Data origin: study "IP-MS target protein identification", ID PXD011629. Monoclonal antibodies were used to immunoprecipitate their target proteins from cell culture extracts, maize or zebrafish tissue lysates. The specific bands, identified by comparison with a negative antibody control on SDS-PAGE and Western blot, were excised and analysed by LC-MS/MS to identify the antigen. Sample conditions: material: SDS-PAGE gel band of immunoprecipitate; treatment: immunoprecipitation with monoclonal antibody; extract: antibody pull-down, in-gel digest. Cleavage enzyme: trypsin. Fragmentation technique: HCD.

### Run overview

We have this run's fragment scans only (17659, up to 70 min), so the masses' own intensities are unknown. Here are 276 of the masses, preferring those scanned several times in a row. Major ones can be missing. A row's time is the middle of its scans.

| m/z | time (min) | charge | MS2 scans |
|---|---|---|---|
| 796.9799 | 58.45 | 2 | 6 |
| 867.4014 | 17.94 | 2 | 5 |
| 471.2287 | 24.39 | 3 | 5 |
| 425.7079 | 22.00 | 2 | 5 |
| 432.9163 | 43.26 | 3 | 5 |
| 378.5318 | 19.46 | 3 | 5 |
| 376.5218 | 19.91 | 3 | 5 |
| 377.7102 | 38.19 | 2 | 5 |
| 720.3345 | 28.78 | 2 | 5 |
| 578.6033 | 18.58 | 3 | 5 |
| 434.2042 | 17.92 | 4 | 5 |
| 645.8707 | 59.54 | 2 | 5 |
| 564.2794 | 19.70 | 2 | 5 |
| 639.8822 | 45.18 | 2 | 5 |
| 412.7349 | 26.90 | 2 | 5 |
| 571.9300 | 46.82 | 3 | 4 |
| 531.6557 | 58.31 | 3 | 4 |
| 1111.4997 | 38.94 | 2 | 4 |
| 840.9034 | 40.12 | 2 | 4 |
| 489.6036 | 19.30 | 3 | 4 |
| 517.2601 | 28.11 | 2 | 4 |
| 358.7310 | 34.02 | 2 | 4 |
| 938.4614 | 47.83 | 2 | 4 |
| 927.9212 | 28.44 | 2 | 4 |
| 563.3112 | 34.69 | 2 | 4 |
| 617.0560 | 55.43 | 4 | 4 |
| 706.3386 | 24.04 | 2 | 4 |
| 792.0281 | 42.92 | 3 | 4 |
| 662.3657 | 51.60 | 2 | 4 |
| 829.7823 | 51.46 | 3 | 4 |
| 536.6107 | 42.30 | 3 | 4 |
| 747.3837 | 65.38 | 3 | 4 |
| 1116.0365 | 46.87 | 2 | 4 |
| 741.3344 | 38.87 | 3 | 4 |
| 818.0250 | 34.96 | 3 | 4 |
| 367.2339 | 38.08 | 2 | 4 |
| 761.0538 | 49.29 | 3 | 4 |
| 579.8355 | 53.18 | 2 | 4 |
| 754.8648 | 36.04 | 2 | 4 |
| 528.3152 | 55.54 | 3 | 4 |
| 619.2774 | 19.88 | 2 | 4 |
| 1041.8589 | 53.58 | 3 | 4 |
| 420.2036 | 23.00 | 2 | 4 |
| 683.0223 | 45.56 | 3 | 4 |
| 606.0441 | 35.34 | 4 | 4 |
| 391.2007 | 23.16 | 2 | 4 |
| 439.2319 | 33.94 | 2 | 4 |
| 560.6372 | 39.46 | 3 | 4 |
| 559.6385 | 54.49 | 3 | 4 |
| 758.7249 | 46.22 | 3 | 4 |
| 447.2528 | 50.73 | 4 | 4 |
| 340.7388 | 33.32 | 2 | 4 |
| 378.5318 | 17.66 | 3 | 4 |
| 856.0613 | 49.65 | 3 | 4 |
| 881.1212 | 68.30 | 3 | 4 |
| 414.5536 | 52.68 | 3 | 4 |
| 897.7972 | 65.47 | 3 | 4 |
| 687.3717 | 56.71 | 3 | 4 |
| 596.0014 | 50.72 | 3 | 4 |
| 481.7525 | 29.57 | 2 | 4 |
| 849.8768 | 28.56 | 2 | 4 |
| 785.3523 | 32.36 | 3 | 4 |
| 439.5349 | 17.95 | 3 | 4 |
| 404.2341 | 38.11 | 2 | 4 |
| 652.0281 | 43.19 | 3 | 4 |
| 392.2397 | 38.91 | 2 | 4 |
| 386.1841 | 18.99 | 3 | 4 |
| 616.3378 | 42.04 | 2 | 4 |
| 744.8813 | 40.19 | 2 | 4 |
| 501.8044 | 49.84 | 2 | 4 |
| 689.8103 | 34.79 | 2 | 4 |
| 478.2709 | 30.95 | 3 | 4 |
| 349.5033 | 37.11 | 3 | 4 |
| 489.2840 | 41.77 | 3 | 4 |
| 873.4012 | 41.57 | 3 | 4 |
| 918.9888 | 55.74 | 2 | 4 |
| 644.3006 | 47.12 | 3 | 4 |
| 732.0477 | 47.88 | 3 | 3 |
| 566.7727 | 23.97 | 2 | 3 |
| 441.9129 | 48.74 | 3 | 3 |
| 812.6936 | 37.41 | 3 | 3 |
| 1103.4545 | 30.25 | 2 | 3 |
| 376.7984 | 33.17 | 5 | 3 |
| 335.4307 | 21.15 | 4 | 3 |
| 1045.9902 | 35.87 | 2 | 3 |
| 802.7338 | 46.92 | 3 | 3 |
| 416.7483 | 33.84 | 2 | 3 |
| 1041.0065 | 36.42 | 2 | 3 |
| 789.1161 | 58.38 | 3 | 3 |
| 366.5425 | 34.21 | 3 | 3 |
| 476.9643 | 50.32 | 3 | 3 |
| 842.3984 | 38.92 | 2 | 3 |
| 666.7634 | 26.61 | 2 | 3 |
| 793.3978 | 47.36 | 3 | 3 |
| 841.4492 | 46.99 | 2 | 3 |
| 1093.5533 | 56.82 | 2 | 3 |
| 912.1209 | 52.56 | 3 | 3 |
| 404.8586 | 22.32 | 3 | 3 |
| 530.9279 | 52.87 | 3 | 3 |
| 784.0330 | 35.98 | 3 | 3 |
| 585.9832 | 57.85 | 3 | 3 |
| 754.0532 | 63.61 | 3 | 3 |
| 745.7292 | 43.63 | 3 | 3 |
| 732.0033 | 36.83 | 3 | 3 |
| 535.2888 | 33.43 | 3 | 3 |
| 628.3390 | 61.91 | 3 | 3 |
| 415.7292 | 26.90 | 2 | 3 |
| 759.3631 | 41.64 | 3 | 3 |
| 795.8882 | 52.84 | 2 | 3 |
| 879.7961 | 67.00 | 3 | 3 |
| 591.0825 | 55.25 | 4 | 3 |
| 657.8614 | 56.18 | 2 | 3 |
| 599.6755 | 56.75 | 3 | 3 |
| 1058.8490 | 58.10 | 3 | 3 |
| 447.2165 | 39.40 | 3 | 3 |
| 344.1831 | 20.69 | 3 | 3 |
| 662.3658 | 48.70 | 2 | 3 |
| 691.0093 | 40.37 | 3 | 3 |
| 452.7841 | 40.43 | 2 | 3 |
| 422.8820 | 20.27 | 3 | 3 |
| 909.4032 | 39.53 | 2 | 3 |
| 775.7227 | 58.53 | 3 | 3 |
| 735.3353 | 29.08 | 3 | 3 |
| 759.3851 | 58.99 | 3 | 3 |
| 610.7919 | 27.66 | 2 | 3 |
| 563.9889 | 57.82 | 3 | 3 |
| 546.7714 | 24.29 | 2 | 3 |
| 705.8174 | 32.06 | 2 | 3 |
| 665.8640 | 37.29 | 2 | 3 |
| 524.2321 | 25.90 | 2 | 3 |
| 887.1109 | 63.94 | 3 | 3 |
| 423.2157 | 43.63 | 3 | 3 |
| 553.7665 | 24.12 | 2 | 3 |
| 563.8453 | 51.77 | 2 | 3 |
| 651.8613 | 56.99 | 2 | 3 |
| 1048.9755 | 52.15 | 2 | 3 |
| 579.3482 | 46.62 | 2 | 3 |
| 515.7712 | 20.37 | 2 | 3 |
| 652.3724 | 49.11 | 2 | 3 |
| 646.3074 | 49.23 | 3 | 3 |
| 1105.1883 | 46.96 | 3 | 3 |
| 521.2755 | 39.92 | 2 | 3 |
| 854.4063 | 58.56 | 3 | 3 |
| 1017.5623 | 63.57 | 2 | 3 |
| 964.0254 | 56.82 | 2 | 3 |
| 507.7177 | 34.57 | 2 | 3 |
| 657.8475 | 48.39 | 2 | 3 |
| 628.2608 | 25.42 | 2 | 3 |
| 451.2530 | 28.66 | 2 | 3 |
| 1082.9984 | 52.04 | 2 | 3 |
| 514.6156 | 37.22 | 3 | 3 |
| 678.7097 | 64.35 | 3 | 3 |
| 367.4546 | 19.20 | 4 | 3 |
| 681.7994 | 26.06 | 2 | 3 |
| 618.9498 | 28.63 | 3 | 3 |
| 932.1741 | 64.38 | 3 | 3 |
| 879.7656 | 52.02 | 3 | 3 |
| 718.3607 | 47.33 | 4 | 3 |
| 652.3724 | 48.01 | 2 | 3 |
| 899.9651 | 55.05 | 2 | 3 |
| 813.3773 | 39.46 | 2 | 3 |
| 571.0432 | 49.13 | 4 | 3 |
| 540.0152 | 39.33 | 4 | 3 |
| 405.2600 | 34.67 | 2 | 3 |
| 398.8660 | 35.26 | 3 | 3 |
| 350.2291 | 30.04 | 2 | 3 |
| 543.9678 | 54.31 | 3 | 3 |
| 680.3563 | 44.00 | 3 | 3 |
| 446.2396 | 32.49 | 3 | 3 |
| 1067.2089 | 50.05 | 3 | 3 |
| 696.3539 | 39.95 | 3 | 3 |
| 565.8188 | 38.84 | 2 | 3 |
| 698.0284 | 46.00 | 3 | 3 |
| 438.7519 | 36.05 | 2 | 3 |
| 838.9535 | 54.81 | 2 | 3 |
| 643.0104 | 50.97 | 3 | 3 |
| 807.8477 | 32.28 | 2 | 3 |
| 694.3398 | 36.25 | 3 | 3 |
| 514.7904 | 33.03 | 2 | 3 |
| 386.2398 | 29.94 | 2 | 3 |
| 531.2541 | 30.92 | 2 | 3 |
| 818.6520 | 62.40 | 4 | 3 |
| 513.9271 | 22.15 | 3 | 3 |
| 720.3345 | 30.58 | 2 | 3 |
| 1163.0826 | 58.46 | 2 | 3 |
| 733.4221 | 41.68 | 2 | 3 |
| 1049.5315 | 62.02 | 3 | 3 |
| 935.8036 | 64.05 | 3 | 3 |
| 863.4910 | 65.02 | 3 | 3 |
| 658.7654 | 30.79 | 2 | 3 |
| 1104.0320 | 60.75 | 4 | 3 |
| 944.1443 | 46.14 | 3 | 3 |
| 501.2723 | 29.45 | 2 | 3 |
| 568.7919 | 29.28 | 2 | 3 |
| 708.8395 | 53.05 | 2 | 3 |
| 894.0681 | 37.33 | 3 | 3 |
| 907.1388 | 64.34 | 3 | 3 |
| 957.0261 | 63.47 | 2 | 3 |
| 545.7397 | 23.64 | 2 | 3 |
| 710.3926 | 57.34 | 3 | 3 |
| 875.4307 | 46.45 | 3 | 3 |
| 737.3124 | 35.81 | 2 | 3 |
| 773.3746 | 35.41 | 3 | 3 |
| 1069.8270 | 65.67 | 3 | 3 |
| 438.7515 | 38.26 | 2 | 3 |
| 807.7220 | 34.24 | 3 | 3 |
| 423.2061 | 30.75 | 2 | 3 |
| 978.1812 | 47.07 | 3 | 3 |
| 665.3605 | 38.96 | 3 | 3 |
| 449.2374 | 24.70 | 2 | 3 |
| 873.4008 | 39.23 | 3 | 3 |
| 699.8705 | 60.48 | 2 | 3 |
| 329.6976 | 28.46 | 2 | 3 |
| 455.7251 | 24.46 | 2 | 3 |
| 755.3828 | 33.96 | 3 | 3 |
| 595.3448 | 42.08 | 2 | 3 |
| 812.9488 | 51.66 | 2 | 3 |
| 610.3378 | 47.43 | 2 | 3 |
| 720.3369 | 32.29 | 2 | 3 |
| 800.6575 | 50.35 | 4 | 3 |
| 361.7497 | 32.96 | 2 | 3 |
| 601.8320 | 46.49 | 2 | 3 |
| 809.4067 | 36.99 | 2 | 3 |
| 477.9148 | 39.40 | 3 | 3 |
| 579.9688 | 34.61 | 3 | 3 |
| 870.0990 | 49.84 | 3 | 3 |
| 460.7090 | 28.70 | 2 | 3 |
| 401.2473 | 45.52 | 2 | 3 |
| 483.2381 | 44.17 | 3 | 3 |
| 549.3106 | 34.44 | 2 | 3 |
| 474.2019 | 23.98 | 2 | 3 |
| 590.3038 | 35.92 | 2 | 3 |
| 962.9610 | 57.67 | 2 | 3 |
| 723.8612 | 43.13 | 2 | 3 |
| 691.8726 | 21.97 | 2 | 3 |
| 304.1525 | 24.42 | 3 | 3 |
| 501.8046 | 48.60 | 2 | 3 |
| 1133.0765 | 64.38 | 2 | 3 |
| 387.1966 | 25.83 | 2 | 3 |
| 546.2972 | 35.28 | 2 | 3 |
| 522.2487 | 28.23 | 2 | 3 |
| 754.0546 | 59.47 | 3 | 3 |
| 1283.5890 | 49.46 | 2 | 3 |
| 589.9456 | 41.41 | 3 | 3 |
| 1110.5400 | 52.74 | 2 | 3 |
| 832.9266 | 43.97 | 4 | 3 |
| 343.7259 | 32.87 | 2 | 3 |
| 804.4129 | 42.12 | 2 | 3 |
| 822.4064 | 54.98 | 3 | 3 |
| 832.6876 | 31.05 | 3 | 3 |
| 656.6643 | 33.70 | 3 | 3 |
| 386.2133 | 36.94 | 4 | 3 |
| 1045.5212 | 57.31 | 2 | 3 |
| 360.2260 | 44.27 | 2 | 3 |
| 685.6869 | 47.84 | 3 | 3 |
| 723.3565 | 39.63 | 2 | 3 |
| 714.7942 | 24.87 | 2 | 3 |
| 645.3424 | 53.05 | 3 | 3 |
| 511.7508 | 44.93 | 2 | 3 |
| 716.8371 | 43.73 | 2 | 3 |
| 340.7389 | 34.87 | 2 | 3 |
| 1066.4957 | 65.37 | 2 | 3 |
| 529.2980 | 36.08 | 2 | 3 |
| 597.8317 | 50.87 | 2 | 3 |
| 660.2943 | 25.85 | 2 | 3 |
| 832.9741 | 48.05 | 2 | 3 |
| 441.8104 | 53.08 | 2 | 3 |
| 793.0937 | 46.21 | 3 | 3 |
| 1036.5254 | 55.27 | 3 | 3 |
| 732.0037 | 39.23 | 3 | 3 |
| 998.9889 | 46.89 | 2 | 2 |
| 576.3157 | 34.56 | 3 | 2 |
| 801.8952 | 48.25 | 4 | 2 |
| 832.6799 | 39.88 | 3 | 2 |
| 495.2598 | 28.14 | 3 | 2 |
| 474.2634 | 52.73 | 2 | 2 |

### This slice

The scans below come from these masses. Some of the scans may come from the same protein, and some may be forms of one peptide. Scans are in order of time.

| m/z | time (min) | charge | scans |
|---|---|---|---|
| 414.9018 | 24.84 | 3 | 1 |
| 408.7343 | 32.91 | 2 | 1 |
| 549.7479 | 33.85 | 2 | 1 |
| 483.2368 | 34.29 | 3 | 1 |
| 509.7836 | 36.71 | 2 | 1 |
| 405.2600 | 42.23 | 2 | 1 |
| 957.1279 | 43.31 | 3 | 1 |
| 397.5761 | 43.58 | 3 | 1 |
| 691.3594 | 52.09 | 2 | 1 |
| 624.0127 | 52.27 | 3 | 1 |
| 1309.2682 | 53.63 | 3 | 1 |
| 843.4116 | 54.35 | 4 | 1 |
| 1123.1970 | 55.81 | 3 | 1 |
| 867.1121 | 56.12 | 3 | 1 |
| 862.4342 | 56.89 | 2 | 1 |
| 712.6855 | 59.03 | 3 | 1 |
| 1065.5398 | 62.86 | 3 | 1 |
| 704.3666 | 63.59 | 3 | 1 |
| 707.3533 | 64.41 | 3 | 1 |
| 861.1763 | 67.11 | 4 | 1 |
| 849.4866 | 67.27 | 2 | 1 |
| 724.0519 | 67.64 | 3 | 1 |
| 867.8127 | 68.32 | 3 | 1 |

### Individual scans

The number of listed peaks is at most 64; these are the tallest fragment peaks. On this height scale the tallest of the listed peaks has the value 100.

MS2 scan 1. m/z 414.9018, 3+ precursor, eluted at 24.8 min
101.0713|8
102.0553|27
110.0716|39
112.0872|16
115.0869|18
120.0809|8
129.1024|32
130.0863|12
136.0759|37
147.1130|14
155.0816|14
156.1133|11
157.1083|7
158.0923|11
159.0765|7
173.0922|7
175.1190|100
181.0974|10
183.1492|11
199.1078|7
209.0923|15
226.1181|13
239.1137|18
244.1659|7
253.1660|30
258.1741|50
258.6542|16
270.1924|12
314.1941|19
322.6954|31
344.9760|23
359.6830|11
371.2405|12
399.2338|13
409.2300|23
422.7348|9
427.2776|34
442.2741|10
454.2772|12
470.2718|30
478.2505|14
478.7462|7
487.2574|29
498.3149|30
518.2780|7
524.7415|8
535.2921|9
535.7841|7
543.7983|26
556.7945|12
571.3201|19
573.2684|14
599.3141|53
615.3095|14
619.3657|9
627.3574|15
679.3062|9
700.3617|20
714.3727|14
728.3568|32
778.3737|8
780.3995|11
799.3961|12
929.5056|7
Best match: LREAEEALRR
Confidence: near certain, 99%
Identified fragments:
- Imm-E, 102.0553
- Imm-R-NH3, 112.0872
- y1-H2O+, 157.1083
- y1-NH3+, 158.0923
- y1+, 175.1190
- b2-NH3+, 253.1660
- y4++, 258.1741
- b2+, 270.1924
- y2-NH3+, 314.1941
- y5++, 322.6954
- a3+, 371.2405
- b3+, 399.2338
- prec-NH3+++, 409.2300
- y7++, 422.7348
- y3-NH3+, 427.2776
- a4+, 442.2741
- b4+, 470.2718
- y8-H2O++, 478.2505
- y8-NH3++, 478.7462
- y8++, 487.2574
- y4-NH3+, 498.3149
- y9-NH3++, 556.7945
- a5+, 571.3201
- b5+, 599.3141
- y5-NH3+, 627.3574
- a6+, 700.3617
- b6+, 728.3568
- b7+, 799.3961

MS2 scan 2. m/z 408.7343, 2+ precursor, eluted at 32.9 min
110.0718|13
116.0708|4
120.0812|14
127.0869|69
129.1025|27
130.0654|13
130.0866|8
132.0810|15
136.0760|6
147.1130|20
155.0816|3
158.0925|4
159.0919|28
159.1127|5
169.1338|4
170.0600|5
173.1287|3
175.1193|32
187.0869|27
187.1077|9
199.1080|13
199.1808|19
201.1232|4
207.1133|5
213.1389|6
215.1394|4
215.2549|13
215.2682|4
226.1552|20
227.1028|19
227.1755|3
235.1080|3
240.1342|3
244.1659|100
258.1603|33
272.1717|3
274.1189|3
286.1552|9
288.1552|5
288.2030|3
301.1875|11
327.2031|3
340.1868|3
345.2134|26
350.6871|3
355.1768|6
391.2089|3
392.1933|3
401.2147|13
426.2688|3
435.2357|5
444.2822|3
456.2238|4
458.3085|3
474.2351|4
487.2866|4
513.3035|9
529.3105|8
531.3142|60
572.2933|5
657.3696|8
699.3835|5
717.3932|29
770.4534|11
Best match: VWSVTPK
Confidence: near certain, 99%
Identified fragments:
- y1-H2O+, 129.1025
- y1-NH3+, 130.0866
- y1+, 147.1130
- Imm-W, 159.0919
- SV-CO internal, 159.1127
- VT-CO internal, 173.1287
- SV internal, 187.1077
- TP internal, 199.1080
- VT internal, 201.1232
- y2-H2O+, 226.1552
- y2+, 244.1659
- a2+, 258.1603
- WS internal, 274.1189
- b2+, 286.1552
- SVT internal, 288.1552
- y3-H2O+, 327.2031
- y3+, 345.2134
- y6-NH3++, 350.6871
- b3-H2O+, 355.1768
- y4-H2O+, 426.2688
- y4+, 444.2822
- WSVT internal, 474.2351
- y5-H2O+, 513.3035
- y5+, 531.3142
- y6-H2O+, 699.3835
- y6+, 717.3932

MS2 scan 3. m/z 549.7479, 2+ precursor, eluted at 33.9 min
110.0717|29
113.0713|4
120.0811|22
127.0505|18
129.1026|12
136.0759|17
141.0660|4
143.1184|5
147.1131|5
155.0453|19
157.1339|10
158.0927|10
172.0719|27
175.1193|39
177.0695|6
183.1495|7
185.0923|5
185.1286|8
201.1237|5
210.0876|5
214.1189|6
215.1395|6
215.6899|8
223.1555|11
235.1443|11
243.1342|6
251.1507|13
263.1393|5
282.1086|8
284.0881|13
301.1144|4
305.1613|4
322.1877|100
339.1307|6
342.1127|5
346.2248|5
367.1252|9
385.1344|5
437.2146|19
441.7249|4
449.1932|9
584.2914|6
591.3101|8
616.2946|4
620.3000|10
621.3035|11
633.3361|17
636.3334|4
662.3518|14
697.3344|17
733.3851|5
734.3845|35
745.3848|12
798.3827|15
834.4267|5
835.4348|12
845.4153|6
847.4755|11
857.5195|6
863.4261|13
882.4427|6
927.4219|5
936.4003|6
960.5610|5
Best match: GNETM(ox)LDFR
Confidence: near certain, 99%
Identified fragments:
- Imm-F, 120.0811
- b2-NH3+, 155.0453
- y1-NH3+, 158.0927
- b2+, 172.0719
- y1+, 175.1193
- b3-NH3+, 284.0881
- b3+, 301.1144
- y2-NH3+, 305.1613
- y2+, 322.1877
- b4-NH3+, 385.1344
- y3+, 437.2146
- y5-CH4SO+, 633.3361
- y5+, 697.3344
- y6-CH4SO+, 734.3845
- y6+, 798.3827
- y7-CH4SO+, 863.4261
- y7+, 927.4219

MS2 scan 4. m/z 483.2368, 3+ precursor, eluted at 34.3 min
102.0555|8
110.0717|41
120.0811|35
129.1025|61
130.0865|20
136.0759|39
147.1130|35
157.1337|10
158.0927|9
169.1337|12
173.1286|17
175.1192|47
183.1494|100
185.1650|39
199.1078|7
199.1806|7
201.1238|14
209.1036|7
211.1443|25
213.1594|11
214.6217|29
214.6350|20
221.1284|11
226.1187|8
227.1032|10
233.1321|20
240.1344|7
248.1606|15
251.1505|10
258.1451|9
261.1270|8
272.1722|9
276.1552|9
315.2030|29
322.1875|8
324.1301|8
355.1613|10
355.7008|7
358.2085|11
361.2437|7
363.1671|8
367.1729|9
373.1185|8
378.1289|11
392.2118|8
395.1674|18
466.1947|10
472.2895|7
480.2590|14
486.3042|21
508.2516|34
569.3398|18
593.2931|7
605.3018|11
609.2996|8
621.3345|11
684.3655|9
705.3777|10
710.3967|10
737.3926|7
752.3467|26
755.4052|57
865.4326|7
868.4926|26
Best match: ENM(ox)VTFSHTLPR
Confidence: likely, 65%
Identified fragments:
- a1+, 102.0555
- Imm-H, 110.0717
- Imm-F, 120.0811
- y1-NH3+, 158.0927
- y1+, 175.1192
- y2+, 272.1722
- y6++, 355.7008
- b3-H2O+, 373.1185
- y4+, 486.3042
- y6+, 710.3967

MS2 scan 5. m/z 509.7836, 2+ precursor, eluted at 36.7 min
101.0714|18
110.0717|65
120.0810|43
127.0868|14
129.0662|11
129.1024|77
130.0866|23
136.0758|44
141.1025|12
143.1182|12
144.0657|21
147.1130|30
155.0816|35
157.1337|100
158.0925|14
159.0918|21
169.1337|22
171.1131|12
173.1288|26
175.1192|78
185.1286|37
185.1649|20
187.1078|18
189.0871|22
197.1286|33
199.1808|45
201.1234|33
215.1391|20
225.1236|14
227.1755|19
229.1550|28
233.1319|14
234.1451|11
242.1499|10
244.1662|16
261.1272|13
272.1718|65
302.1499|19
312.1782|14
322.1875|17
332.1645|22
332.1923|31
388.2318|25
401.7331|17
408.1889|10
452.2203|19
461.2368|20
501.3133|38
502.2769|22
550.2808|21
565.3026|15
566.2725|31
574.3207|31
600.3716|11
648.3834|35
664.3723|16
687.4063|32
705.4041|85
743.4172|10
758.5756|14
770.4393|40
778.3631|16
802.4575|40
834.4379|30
Best match: AIM(ox)LLEGQK
Confidence: near certain, 99%
Identified fragments:
- Imm-Q, 101.0714
- y1-H2O+, 129.1024
- y1-NH3+, 130.0866
- y1+, 147.1130
- a2+, 157.1337
- b2+, 185.1286
- b3+, 332.1645
- y3+, 332.1923
- y4+, 461.2368
- y5+, 574.3207
- y6+, 687.4063
- y7-CH4SO+, 770.4393
- y7+, 834.4379

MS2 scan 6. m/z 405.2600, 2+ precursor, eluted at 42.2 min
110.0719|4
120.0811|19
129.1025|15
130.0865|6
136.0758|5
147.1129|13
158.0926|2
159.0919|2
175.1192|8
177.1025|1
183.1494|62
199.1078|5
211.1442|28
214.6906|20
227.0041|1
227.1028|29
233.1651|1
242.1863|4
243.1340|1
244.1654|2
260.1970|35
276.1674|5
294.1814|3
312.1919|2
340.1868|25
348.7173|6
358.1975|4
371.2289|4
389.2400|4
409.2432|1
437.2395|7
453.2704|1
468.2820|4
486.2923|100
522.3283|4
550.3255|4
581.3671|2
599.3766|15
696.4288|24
Best match: IPLPELK
Confidence: near certain, 99%
Identified fragments:
- y1-H2O+, 129.1025
- y1-NH3+, 130.0865
- y1+, 147.1129
- a2+, 183.1494
- PE-CO internal, 199.1078
- b2+, 211.1442
- PE internal, 227.1028
- y2-H2O+, 242.1863
- EL internal, 243.1340
- y2+, 260.1970
- LPE internal, 340.1868
- y6++, 348.7173
- y3-H2O+, 371.2289
- y3+, 389.2400
- PLPE internal, 437.2395
- LPEL internal, 453.2704
- y4-H2O+, 468.2820
- y4+, 486.2923
- a5+, 522.3283
- b5+, 550.3255
- y5-H2O+, 581.3671
- y5+, 599.3766
- y6+, 696.4288

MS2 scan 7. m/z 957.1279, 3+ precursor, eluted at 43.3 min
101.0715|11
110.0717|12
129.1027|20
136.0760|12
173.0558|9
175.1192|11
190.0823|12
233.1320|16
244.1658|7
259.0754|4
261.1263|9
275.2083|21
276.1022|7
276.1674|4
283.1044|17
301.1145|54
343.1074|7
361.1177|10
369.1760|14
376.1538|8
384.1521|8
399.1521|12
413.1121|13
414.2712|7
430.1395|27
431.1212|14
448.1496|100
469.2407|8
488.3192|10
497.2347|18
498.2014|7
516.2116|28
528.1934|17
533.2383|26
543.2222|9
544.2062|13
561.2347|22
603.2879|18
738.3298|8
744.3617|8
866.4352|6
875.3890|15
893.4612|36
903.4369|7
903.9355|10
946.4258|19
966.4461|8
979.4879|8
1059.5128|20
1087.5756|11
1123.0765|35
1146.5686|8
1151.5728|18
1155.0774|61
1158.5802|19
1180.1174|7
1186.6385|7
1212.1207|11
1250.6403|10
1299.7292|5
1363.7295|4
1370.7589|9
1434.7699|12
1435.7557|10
Best match: DGQM(ox)LPGEDEPLHALVTANTM(ox)ENVKK
Confidence: very likely, 90%
Identified fragments:
- Imm-Q, 101.0715
- Imm-H, 110.0717
- y1-H2O+, 129.1027
- b2+, 173.0558
- M(ox)L-CO internal, 233.1320
- M(ox)L internal, 261.1263
- y2+, 275.2083
- QM(ox) internal, 276.1022
- b3-H2O+, 283.1044
- b3+, 301.1145
- b4-CH4SO+, 384.1521
- PGED internal, 399.1521
- b4-H2O+, 430.1395
- b4-NH3+, 431.1212
- b4+, 448.1496
- y4+, 488.3192
- b5-CH4SO+, 497.2347
- PGEDE internal, 528.1934
- a5+, 533.2383
- b5-H2O+, 543.2222
- b5-NH3+, 544.2062
- b5+, 561.2347
- y8+, 979.4879
- y10-CH4SO+, 1087.5756
- y21-CH4SO++, 1123.0765
- y21-NH3++, 1146.5686
- y10+, 1151.5728
- y21++, 1155.0774
- y11-CH4SO+, 1186.6385
- y11+, 1250.6403
- y12-CH4SO+, 1299.7292
- y12+, 1363.7295
- y13-CH4SO+, 1370.7589
- y13+, 1434.7699

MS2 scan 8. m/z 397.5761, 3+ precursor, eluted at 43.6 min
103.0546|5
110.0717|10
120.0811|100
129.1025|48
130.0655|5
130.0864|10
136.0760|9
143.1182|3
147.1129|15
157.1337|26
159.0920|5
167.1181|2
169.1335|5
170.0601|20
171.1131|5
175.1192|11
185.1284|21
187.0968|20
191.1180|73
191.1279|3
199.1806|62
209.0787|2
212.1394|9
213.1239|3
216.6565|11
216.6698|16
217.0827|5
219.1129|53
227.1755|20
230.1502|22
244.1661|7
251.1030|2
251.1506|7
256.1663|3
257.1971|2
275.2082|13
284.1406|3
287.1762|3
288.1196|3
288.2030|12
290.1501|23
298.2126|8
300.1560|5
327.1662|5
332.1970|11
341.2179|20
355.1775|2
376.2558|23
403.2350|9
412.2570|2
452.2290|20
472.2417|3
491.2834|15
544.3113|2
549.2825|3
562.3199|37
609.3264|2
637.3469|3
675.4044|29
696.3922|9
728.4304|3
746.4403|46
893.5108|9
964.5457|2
Best match: LLAFALADTKK
Confidence: near certain, 99%
Identified fragments:
- Imm-F, 120.0811
- y1-H2O+, 129.1025
- y1-NH3+, 130.0864
- y1+, 147.1129
- LA-CO internal, 157.1337
- LA internal, 185.1284
- AF-CO internal, 191.1180
- a2+, 199.1806
- TK-H2O internal, 212.1394
- DT internal, 217.0827
- AF internal, 219.1129
- b2+, 227.1755
- TK internal, 230.1502
- ALA internal, 256.1663
- y2-H2O+, 257.1971
- y2+, 275.2082
- ADT internal, 288.1196
- AFA internal, 290.1501
- b3+, 298.2126
- LAD internal, 300.1560
- LAF internal, 332.1970
- y3+, 376.2558
- LAFA internal, 403.2350
- y4+, 491.2834
- y5-H2O+, 544.3113
- y5+, 562.3199
- y6+, 675.4044
- y7-H2O+, 728.4304
- y7+, 746.4403
- y8+, 893.5108
- y9+, 964.5457

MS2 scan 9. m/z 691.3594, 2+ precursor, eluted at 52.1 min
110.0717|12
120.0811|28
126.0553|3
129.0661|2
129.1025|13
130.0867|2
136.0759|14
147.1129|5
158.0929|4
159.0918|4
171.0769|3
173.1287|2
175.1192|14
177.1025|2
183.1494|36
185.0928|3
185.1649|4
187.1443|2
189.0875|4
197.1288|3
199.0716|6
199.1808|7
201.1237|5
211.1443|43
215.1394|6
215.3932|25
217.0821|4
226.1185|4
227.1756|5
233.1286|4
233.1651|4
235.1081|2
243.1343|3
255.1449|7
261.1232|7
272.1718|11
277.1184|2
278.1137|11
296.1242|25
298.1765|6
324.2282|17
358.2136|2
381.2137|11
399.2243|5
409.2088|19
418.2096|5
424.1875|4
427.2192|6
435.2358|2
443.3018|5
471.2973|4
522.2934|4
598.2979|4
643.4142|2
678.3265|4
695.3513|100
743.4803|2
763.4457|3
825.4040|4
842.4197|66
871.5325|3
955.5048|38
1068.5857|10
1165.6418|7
Best match: ESPLLFPYYPR
Confidence: near certain, 99%
Identified fragments:
- Imm-F, 120.0811
- Imm-Y, 136.0759
- y1-NH3+, 158.0929
- y1+, 175.1192
- PL-CO internal, 183.1494
- SP internal, 185.0928
- a2+, 189.0875
- b2-H2O+, 199.0716
- LL-CO internal, 199.1808
- PL internal, 211.1443
- b2+, 217.0821
- LL internal, 227.1756
- PY-CO internal, 233.1286
- y2-NH3+, 255.1449
- PY internal, 261.1232
- y2+, 272.1718
- b3-H2O+, 296.1242
- SPL internal, 298.1765
- PLL internal, 324.2282
- LFP internal, 358.2136
- a4+, 399.2243
- b4-H2O+, 409.2088
- y3-NH3+, 418.2096
- PYY internal, 424.1875
- b4+, 427.2192
- y3+, 435.2358
- PLLF internal, 471.2973
- b5-H2O+, 522.2934
- y4+, 598.2979
- y5-NH3+, 678.3265
- y5+, 695.3513
- y6+, 842.4197
- y7+, 955.5048
- y8+, 1068.5857
- y9+, 1165.6418

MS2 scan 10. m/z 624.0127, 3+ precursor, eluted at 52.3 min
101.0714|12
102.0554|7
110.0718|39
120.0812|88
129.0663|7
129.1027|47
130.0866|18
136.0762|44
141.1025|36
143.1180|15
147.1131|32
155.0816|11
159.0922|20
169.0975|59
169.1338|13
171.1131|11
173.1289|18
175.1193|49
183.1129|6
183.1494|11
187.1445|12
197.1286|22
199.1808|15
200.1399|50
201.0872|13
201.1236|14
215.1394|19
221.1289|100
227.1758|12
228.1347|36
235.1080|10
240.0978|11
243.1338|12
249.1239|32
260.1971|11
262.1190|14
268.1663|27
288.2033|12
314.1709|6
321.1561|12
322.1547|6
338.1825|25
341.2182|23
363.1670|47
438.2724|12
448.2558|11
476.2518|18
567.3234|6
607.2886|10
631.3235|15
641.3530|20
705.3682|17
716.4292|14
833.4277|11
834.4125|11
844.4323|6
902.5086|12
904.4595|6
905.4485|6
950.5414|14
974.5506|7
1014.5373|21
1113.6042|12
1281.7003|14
Best match: TFNLIPAVGLNVHSM(ox)LK
Confidence: near certain, 99%
Identified fragments:
- Imm-H, 110.0718
- Imm-F, 120.0812
- y1-H2O+, 129.1027
- y1-NH3+, 130.0866
- y1+, 147.1131
- a2+, 221.1289
- AVG internal, 228.1347
- b2+, 249.1239
- y2+, 260.1971
- PAV internal, 268.1663
- NLI internal, 341.2182
- b3+, 363.1670
- NLIP internal, 438.2724
- a4+, 448.2558
- b4+, 476.2518
- y5-CH4SO+, 567.3234
- y5+, 631.3235
- y12++, 641.3530
- y7+, 844.4323
- y9-CH4SO+, 950.5414
- y9+, 1014.5373
- y10+, 1113.6042
- y12+, 1281.7003

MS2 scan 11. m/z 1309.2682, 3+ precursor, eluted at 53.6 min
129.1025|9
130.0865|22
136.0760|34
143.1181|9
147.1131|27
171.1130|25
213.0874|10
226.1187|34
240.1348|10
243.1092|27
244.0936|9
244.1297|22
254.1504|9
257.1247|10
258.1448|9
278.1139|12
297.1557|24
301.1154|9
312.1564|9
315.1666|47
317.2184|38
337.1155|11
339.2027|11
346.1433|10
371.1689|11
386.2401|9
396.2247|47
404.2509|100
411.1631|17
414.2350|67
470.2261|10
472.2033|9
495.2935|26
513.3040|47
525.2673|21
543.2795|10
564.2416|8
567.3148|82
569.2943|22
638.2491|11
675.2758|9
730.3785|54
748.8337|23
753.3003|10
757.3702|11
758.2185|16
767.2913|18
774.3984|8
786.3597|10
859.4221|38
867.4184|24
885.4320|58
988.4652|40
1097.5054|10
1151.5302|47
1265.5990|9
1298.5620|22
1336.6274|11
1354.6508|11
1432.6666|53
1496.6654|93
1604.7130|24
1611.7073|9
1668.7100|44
Best match: VGSVAVEDQPDVSAVLSAYNQQGDPTM(ox)YEEYYSGLK
Confidence: very likely, 90%
Close rivals: VGSAVVEDQPDVSAVLSAYNQQGDPTM(ox)YEEYYSGLK - long shot, 5%
Identified fragments (first sequence):
- a2+, 129.1025
- y1-NH3+, 130.0865
- Imm-Y, 136.0760
- VA-CO internal, 143.1181
- y1+, 147.1131
- VA internal, 171.1130
- PD internal, 213.0874
- b3-H2O+, 226.1187
- SVA-H2O internal, 240.1348
- NQ internal, 243.1092
- DQ internal, 244.0936
- b3+, 244.1297
- QQ internal, 257.1247
- SVA internal, 258.1448
- YN internal, 278.1139
- QGD internal, 301.1154
- PDV internal, 312.1564
- GSVA internal, 315.1666
- y3+, 317.2184
- PTM(ox) internal, 346.1433
- NQQ internal, 371.1689
- y4-H2O+, 386.2401
- b5-H2O+, 396.2247
- y4+, 404.2509
- b5+, 414.2350
- PDVSA internal, 470.2261
- VEDQ internal, 472.2033
- b6-H2O+, 495.2935
- b6+, 513.3040
- y5+, 567.3148
- PDVSAV internal, 569.2943
- PTM(ox)YE internal, 638.2491
- y6+, 730.3785
- y12++, 748.8337
- b8+, 757.3702
- PTM(ox)YEE internal, 767.2913
- y7+, 859.4221
- b9-H2O+, 867.4184
- b9+, 885.4320
- y8+, 988.4652
- b11+, 1097.5054
- y9+, 1151.5302
- b13-H2O+, 1265.5990
- y10+, 1298.5620
- b14+, 1354.6508
- y12-CH4SO+, 1432.6666
- y12+, 1496.6654
- y14-CH4SO+, 1604.7130
- y14+, 1668.7100

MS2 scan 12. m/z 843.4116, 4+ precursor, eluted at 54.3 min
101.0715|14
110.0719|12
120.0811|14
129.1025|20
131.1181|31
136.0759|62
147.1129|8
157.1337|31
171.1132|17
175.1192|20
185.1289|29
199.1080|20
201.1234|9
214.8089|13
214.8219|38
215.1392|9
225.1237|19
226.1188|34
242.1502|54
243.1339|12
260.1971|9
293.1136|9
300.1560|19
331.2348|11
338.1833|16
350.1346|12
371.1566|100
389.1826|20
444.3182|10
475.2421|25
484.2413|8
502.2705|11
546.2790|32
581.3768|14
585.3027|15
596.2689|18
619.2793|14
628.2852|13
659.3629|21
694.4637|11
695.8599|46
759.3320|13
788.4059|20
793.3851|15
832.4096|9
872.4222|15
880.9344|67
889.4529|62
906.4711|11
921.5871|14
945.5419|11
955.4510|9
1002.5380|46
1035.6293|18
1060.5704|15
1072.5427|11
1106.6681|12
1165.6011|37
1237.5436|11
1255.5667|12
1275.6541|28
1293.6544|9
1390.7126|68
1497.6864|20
Best match: LAQDDLHIM(ox)DSLELPTGDPQYLTELAHYR
Confidence: near certain, 99%
Identified fragments:
- Imm-Q, 101.0715
- Imm-H, 110.0719
- Imm-Y, 136.0759
- a2+, 157.1337
- PT-CO internal, 171.1132
- y1+, 175.1192
- b2+, 185.1289
- PT internal, 199.1080
- SL internal, 201.1234
- LT internal, 215.1392
- LE-H2O internal, 225.1237
- PQ internal, 226.1188
- LE internal, 243.1339
- y2+, 338.1833
- PTGD internal, 371.1566
- PQY internal, 389.1826
- y3+, 475.2421
- PQYL internal, 502.2705
- y4+, 546.2790
- PTGDPQ internal, 596.2689
- b11-H2O++, 619.2793
- b11++, 628.2852
- y5+, 659.3629
- y11++, 695.8599
- y6+, 788.4059
- b7+, 793.3851
- y14++, 832.4096
- y7-NH3+, 872.4222
- y15++, 880.9344
- y7+, 889.4529
- b8+, 906.4711
- y8+, 1002.5380
- y9+, 1165.6011
- b11-H2O+, 1237.5436
- b11+, 1255.5667
- y10-H2O+, 1275.6541
- y10+, 1293.6544
- y11+, 1390.7126
- b13+, 1497.6864
Likely also present: LQYEGIFIKDSNSLAYYNM(ox)ANGAVIHLALK/4 at m/z 843.94, with y1+ 147.1129, b2+ 242.1502, y2+ 260.1971, y3+ 331.2348, y4+ 444.3182, y5+ 581.3768, y6+ 694.4637, y9+ 921.5871, y10+ 1035.6293, y11+ 1106.6681

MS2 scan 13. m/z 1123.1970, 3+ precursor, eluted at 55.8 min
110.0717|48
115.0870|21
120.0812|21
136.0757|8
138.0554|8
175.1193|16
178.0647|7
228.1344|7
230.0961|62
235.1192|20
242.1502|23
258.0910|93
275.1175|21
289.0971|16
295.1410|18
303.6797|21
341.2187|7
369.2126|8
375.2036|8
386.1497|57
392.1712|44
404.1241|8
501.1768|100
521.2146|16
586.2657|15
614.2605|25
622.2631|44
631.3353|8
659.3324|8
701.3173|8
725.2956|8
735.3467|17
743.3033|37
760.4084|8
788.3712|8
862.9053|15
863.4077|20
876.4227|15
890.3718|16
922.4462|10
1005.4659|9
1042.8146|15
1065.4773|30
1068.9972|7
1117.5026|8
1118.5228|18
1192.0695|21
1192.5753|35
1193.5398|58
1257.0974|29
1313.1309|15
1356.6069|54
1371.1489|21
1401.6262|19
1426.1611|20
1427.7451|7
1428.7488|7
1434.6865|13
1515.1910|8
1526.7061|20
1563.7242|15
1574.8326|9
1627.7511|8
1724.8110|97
Best match: no reliable match

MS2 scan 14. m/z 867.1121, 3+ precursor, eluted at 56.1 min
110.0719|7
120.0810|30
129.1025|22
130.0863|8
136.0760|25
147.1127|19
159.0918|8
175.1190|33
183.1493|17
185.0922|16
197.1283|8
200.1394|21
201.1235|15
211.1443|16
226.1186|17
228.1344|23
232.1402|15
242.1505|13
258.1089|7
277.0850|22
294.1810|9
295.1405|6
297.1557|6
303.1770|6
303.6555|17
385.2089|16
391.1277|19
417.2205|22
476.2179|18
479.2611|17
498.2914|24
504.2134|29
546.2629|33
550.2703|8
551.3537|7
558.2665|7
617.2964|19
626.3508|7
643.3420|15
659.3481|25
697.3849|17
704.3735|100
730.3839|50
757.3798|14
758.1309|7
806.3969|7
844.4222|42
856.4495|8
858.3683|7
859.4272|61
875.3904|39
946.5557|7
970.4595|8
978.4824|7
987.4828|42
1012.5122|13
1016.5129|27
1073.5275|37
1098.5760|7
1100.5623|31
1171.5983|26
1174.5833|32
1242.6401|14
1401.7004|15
Best match: M(ox)ENILSGNPLLNLTGPSQPQANFK
Confidence: near certain, 99%
Identified fragments:
- Imm-F, 120.0810
- y1-H2O+, 129.1025
- y1-NH3+, 130.0863
- y1+, 147.1127
- b2+, 277.0850
- y2+, 294.1810
- PQA internal, 297.1557
- b3+, 391.1277
- a4+, 476.2179
- y4+, 479.2611
- b4+, 504.2134
- PLLNL internal, 551.3537
- PQANF internal, 558.2665
- b5+, 617.2964
- y6+, 704.3735
- b8-NH3+, 858.3683
- b8+, 875.3904
- y9+, 1016.5129
- y10+, 1073.5275
- y11+, 1174.5833
- y13+, 1401.7004

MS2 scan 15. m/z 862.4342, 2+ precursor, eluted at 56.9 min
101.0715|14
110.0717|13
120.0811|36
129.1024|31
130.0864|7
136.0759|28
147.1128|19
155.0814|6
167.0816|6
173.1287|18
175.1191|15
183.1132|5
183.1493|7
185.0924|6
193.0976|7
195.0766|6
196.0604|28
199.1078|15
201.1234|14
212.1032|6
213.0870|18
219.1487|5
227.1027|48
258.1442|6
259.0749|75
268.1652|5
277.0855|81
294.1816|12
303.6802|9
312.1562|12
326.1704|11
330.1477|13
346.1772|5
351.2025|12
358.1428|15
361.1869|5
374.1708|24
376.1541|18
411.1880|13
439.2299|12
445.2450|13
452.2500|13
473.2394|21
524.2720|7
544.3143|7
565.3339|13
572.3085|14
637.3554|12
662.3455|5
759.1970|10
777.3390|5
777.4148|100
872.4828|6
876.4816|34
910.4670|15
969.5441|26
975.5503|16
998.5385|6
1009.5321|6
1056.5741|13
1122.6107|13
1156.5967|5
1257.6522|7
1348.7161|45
Best match: EM(ox)VPEFVVPDLTGFK
Confidence: near certain, 99%
Identified fragments:
- Imm-F, 120.0811
- y1-H2O+, 129.1024
- y1-NH3+, 130.0864
- y1+, 147.1128
- PE-CO internal, 199.1078
- b2-CH4SO+, 213.0870
- PE internal, 227.1027
- b2-H2O+, 259.0749
- b2+, 277.0855
- y2+, 294.1816
- b3-CH4SO+, 312.1562
- VPE internal, 326.1704
- y3+, 351.2025
- b3-H2O+, 358.1428
- PEF internal, 374.1708
- b3+, 376.1541
- y4+, 452.2500
- VPEF internal, 473.2394
- y5+, 565.3339
- PEFVV internal, 572.3085
- y6-H2O+, 662.3455
- y7+, 777.4148
- y8+, 876.4816
- y9+, 975.5503
- y10+, 1122.6107
- y12+, 1348.7161

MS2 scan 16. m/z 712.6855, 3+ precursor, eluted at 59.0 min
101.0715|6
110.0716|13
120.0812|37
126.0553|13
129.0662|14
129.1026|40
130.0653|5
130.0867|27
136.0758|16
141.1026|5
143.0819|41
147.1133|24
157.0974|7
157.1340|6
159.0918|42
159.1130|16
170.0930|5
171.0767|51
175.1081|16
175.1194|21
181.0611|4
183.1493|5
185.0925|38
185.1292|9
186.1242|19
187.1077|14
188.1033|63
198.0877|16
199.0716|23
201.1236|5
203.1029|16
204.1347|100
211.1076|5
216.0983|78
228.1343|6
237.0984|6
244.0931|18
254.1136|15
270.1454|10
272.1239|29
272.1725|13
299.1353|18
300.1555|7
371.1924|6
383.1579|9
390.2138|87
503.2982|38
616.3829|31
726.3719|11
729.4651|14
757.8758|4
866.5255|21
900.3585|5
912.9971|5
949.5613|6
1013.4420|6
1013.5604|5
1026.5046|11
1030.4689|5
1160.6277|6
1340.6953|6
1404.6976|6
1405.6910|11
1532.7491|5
Best match: NTTTSVQDEFM(ox)HLLLWGK
Confidence: near certain, 99%
Identified fragments:
- Imm-Q, 101.0715
- Imm-H, 110.0716
- Imm-F, 120.0812
- y1-H2O+, 129.1026
- y1-NH3+, 130.0867
- y1+, 147.1133
- Imm-W, 159.0918
- TT-CO internal, 175.1081
- TT-H2O internal, 185.0925
- y2-H2O+, 186.1242
- y2-NH3+, 187.1077
- a2+, 188.1033
- b2-H2O+, 198.0877
- b2-NH3+, 199.0716
- TT internal, 203.1029
- y2+, 204.1347
- b2+, 216.0983
- VQ internal, 228.1343
- QD internal, 244.0931
- b3-H2O+, 299.1353
- y3+, 390.2138
- y4+, 503.2982
- y5+, 616.3829
- y6+, 729.4651
- y12-H2O++, 757.8758
- y7+, 866.5255
- y8-CH4SO+, 949.5613
- y8+, 1013.5604
- y9+, 1160.6277
- y11-CH4SO+, 1340.6953
- y11+, 1404.6976
- y11+ isotope, 1405.6910
- y12+, 1532.7491

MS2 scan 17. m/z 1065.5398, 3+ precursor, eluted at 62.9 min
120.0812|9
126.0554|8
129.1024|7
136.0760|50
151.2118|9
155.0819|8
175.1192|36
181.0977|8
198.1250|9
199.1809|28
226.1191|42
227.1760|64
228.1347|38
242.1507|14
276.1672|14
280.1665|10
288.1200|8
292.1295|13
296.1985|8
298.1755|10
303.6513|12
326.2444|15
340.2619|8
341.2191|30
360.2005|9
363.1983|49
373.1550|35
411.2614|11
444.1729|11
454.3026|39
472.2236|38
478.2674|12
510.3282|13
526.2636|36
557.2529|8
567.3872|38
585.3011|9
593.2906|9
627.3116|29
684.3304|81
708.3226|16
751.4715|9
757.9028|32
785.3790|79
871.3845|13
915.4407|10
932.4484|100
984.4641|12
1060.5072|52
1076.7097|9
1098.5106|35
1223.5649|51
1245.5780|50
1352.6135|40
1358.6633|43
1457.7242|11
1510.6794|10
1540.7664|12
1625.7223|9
Best match: LLVQLPLSLVYNSEDSAEYQFTGTYSTR
Confidence: near certain, 99%
Identified fragments:
- Imm-F, 120.0812
- Imm-Y, 136.0760
- y1+, 175.1192
- a2+, 199.1809
- b2+, 227.1760
- VQ internal, 228.1347
- QL internal, 242.1507
- y2+, 276.1672
- PLS-H2O internal, 280.1665
- SAE internal, 288.1200
- YQ internal, 292.1295
- PLS internal, 298.1755
- b3+, 326.2444
- LVQ internal, 341.2191
- y3+, 363.1983
- LPLS internal, 411.2614
- b4+, 454.3026
- PLSLV internal, 510.3282
- y4+, 526.2636
- b5+, 567.3872
- y5+, 627.3116
- y6+, 684.3304
- y7+, 785.3790
- y8+, 932.4484
- y9+, 1060.5072
- b10+, 1076.7097
- y10+, 1223.5649
- y11+, 1352.6135
- y13+, 1510.6794
- y14+, 1625.7223

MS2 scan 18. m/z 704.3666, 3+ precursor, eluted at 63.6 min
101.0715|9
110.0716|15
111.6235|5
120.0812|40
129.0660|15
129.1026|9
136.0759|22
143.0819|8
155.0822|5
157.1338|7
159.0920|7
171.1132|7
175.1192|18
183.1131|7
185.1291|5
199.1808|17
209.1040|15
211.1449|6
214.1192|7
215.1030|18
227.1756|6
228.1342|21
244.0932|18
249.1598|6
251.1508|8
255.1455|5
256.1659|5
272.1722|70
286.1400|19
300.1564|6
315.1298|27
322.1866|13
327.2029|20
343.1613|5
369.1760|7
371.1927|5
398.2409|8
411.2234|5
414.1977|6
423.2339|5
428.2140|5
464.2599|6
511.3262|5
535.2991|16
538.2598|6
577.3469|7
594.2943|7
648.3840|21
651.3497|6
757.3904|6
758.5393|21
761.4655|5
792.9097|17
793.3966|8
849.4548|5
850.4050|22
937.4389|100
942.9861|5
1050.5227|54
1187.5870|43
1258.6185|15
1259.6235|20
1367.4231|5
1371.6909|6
Best match: GAVDALAAALAHISGASSFEPR
Confidence: near certain, 99%
Identified fragments:
- a2+, 101.0715
- Imm-H, 110.0716
- Imm-F, 120.0812
- b2+, 129.0660
- AA internal, 143.0819
- AL-CO internal, 157.1338
- AV internal, 171.1132
- y1+, 175.1192
- AL internal, 185.1291
- AH internal, 209.1040
- AAA internal, 214.1192
- VD internal, 215.1030
- b3+, 228.1342
- HI internal, 251.1508
- y2-NH3+, 255.1455
- ALA internal, 256.1659
- y2+, 272.1722
- AVD internal, 286.1400
- DAL internal, 300.1564
- LAH internal, 322.1866
- ALAA internal, 327.2029
- b4+, 343.1613
- DALA internal, 371.1927
- b5+, 414.1977
- y11++, 594.2943
- b8-H2O+, 651.3497
- y15++, 757.3904
- y16++, 792.9097
- y17++, 849.4548
- y8+, 850.4050
- y9+, 937.4389
- y10+, 1050.5227
- y11+, 1187.5870
- y12+, 1258.6185
- y12+ isotope, 1259.6235
- y13+, 1371.6909

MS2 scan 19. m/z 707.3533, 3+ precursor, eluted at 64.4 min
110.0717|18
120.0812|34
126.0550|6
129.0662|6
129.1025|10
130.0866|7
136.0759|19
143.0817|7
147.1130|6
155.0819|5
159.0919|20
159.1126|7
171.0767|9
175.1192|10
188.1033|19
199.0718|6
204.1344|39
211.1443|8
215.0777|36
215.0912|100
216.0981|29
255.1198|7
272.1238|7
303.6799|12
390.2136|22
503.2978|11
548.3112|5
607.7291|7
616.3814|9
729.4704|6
Against scan 16, this peptide measures about 16.00 Da lighter. The peaks in common include that scan's b2+, y1+, y2+, y3+, y4+, y5+ and y6+.
Best match: NTTTSVQDEFMHLLLWGK
Confidence: very likely, 90%
Identified fragments:
- Imm-H, 110.0717
- Imm-F, 120.0812
- y1-H2O+, 129.1025
- y1-NH3+, 130.0866
- y1+, 147.1130
- Imm-W, 159.0919
- a2+, 188.1033
- b2-NH3+, 199.0718
- y2+, 204.1344
- b2+, 216.0981
- y3+, 390.2136
- y4+, 503.2978
- y5+, 616.3814
- y6+, 729.4704

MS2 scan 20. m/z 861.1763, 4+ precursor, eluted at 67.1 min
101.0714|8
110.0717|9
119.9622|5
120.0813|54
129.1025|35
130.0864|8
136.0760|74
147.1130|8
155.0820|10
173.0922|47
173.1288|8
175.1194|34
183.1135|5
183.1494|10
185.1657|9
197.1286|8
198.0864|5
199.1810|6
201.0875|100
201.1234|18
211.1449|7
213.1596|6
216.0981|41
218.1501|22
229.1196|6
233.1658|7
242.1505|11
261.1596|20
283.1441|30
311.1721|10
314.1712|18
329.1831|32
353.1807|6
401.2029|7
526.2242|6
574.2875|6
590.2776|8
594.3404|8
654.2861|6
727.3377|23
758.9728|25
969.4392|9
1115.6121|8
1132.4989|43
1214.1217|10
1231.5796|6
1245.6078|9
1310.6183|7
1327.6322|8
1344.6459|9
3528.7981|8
Best match: AELSQLFYPLFVHM(ox)YLELVYNQHENEAK
Confidence: very likely, 90%
Identified fragments:
- Imm-Q, 101.0714
- Imm-H, 110.0717
- Imm-F, 120.0813
- y1-H2O+, 129.1025
- y1-NH3+, 130.0864
- Imm-Y, 136.0760
- y1+, 147.1130
- a2+, 173.0922
- PL-CO internal, 183.1494
- LV-CO internal, 185.1657
- SQ-H2O internal, 198.0864
- b2+, 201.0875
- y2-NH3+, 201.1234
- PL internal, 211.1449
- LV internal, 213.1596
- SQ internal, 216.0981
- y2+, 218.1501
- LF-CO internal, 233.1658
- QL internal, 242.1505
- LF internal, 261.1596
- b3+, 314.1712
- y3-H2O+, 329.1831
- b4+, 401.2029
- y5+, 590.2776
- PLFVH internal, 594.3404
- y6+, 727.3377
- y8+, 969.4392
- y9+, 1132.4989
- y10+, 1231.5796
- y20++, 1245.6078
- y11-NH3+, 1327.6322
- y11+, 1344.6459

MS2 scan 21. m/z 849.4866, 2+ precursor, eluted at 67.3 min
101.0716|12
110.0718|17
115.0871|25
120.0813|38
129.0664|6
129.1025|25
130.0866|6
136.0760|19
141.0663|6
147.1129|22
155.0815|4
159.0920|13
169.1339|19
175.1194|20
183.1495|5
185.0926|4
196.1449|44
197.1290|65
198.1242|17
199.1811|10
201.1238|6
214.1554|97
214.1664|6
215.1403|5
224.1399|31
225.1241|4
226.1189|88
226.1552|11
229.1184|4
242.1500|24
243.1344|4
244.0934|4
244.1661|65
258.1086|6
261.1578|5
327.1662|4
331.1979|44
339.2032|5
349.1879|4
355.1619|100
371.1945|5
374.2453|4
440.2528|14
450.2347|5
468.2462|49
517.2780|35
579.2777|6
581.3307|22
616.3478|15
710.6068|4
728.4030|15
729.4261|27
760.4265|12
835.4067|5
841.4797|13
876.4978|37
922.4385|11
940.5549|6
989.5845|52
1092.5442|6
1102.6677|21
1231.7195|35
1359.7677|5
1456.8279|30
Best match: QLPQEIIFLVWSPK
Confidence: near certain, 99%
Identified fragments:
- a1+, 101.0716
- Imm-F, 120.0813
- y1-H2O+, 129.1025
- y1-NH3+, 130.0866
- y1+, 147.1129
- Imm-W, 159.0920
- SP internal, 185.0926
- PQ-CO internal, 198.1242
- a2+, 214.1554
- EI-CO internal, 215.1403
- b2-H2O+, 224.1399
- b2-NH3+, 225.1241
- PQ internal, 226.1189
- y2-H2O+, 226.1552
- b2+, 242.1500
- EI internal, 243.1344
- y2+, 244.1661
- QE internal, 258.1086
- IF internal, 261.1578
- y3+, 331.1979
- b3+, 339.2032
- PQE internal, 355.1619
- QEI internal, 371.1945
- IIF internal, 374.2453
- b4-NH3+, 450.2347
- LPQE internal, 468.2462
- y4+, 517.2780
- b5-NH3+, 579.2777
- PQEII internal, 581.3307
- y5+, 616.3478
- PQEIIF internal, 728.4030
- y6+, 729.4261
- y7+, 876.4978
- y8+, 989.5845
- y9+, 1102.6677
- y10+, 1231.7195
- y11+, 1359.7677
- y12+, 1456.8279

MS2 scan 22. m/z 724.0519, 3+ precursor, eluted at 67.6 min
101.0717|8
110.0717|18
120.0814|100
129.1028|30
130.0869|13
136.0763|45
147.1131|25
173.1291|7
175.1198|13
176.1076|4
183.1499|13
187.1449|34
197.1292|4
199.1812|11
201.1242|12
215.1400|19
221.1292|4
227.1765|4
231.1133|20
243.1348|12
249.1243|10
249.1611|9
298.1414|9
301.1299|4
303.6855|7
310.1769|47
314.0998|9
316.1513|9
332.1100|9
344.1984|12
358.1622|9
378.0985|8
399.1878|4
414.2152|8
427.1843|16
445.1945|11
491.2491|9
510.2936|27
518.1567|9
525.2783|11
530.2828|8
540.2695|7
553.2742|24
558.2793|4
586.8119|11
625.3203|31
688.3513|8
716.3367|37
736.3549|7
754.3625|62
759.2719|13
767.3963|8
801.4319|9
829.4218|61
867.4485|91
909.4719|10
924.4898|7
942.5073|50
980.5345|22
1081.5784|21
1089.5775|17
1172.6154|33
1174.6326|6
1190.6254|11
Best match: TSNLHYLLFTILEDSLYK
Confidence: near certain, 99%
Identified fragments:
- Imm-H, 110.0717
- Imm-F, 120.0814
- y1-H2O+, 129.1028
- y1-NH3+, 130.0869
- Imm-Y, 136.0763
- y1+, 147.1131
- SL-CO internal, 173.1291
- TI-CO internal, 187.1449
- TI-H2O internal, 197.1292
- LL-CO internal, 199.1812
- SL internal, 201.1242
- TI internal, 215.1400
- FT-CO internal, 221.1292
- LL internal, 227.1765
- FT-H2O internal, 231.1133
- LE internal, 243.1348
- FT internal, 249.1243
- DSL-H2O internal, 298.1414
- HY internal, 301.1299
- y2+, 310.1769
- EDS-H2O internal, 314.0998
- DSL internal, 316.1513
- EDS internal, 332.1100
- LED internal, 358.1622
- b4-NH3+, 399.1878
- LHY internal, 414.2152
- LEDS internal, 445.1945
- y4+, 510.2936
- a5+, 525.2783
- b5+, 553.2742
- b10-H2O++, 586.8119
- y5+, 625.3203
- b6+, 716.3367
- y6-H2O+, 736.3549
- y6+, 754.3625
- a7+, 801.4319
- b7+, 829.4218
- y7+, 867.4485
- b8-H2O+, 924.4898
- b8+, 942.5073
- y8+, 980.5345
- y9+, 1081.5784
- b9+, 1089.5775
- b10-H2O+, 1172.6154
- b10+, 1190.6254

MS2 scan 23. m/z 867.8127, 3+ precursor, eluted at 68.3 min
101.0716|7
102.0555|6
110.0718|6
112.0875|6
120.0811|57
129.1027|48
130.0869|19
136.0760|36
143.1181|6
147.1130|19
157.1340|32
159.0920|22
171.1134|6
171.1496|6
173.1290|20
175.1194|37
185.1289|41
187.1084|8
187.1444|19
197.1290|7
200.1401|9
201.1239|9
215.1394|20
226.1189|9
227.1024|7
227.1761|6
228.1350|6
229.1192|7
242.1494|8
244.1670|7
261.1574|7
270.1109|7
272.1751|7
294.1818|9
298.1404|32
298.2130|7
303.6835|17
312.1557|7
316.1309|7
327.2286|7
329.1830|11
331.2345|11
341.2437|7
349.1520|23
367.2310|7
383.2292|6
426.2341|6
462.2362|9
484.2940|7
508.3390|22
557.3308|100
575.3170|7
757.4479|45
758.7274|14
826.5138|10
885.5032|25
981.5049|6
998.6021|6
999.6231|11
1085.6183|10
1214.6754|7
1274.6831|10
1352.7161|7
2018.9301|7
Best match: LAIWEASLDKFIESIQSIPEALK
Confidence: near certain, 99%
Identified fragments:
- Imm-Q, 101.0716
- Imm-E, 102.0555
- Imm-F, 120.0811
- y1-H2O+, 129.1027
- y1-NH3+, 130.0869
- y1+, 147.1130
- a2+, 157.1340
- Imm-W, 159.0920
- SL-CO internal, 173.1290
- b2+, 185.1289
- SL internal, 201.1239
- PE internal, 227.1024
- LD internal, 229.1192
- IQ internal, 242.1494
- PEA internal, 298.1404
- b3+, 298.2130
- WE internal, 316.1309
- SIQ internal, 329.1830
- y3+, 331.2345
- QSIP internal, 426.2341
- b4+, 484.2940
- y5+, 557.3308
- y7+, 757.4479
- y8+, 885.5032
- b9-H2O+, 981.5049
- y10+, 1085.6183
- y11+, 1214.6754
- b11+, 1274.6831

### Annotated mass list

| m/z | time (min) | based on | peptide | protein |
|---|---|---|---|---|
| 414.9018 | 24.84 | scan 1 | LREAEEALRR | TAF5 |
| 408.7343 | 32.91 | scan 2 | VWSVTPK | TAF5 |
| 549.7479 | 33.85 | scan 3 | GNETM(ox)LDFR | TAF5 |
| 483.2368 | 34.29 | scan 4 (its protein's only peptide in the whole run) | ENM(ox)VTFSHTLPR (uncertain) | PLPPR3, if the peptide is right (rests on one peptide) |
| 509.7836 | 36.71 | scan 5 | AIM(ox)LLEGQK | SDR39U1 |
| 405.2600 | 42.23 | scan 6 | IPLPELK | TAF5 (or a close relative) |
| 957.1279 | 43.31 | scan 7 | DGQM(ox)LPGEDEPLHALVTANTM(ox)ENVKK | SF1 |
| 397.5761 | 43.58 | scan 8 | LLAFALADTKK | ANAPC4 |
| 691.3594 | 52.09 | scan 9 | ESPLLFPYYPR | ANAPC4 |
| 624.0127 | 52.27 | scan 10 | TFNLIPAVGLNVHSM(ox)LK | MRPL4 |
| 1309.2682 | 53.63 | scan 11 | VGSVAVEDQPDVSAVLSAYNQQGDPTM(ox)YEEYYSGLK | TAF5 |
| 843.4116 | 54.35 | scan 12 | LAQDDLHIM(ox)DSLELPTGDPQYLTELAHYR | MRPL4 |
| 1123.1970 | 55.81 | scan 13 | unassigned | - |
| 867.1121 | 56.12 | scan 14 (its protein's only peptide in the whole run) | M(ox)ENILSGNPLLNLTGPSQPQANFK | CWC15 (rests on one peptide) |
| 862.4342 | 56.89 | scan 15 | EM(ox)VPEFVVPDLTGFK | MRPL41 |
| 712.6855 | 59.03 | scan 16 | NTTTSVQDEFM(ox)HLLLWGK | ANAPC4 |
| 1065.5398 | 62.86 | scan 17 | LLVQLPLSLVYNSEDSAEYQFTGTYSTR | ANAPC4 |
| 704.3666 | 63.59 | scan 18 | GAVDALAAALAHISGASSFEPR | DDX50 |
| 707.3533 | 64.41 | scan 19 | NTTTSVQDEFMHLLLWGK | ANAPC4 |
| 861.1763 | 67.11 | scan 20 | AELSQLFYPLFVHM(ox)YLELVYNQHENEAK | TAF5 |
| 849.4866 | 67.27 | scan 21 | QLPQEIIFLVWSPK | ANAPC4 |
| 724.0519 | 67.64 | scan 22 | TSNLHYLLFTILEDSLYK | ANAPC4 |
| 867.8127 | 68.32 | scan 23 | LAIWEASLDKFIESIQSIPEALK | RMND1 |

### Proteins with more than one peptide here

- Scans 1, 2, 3, 6, 11 and 20: 6 peptides of Transcription initiation factor TFIID subunit 5 (TAF5, Q15542, Homo sapiens). These scans cover residues 109-118, 187-222, 234-261, 293-301, 427-433 and 496-502 of its 800 residues. 1 of the peptides could also come from a close relative.
- Scans 8, 9, 16, 17, 19, 21 and 22: 6 peptides of Anaphase-promoting complex subunit 4 (ANAPC4, Q9UJX5, Homo sapiens). These scans cover residues 18-31, 79-89, 295-312, 509-519, 580-597 and 665-692 of its 808 residues.
- Scans 10 and 12: 2 peptides of Large ribosomal subunit protein uL4m (MRPL4, Q9BYD3, Homo sapiens). These scans cover residues 182-210 and 239-255 of its 311 residues.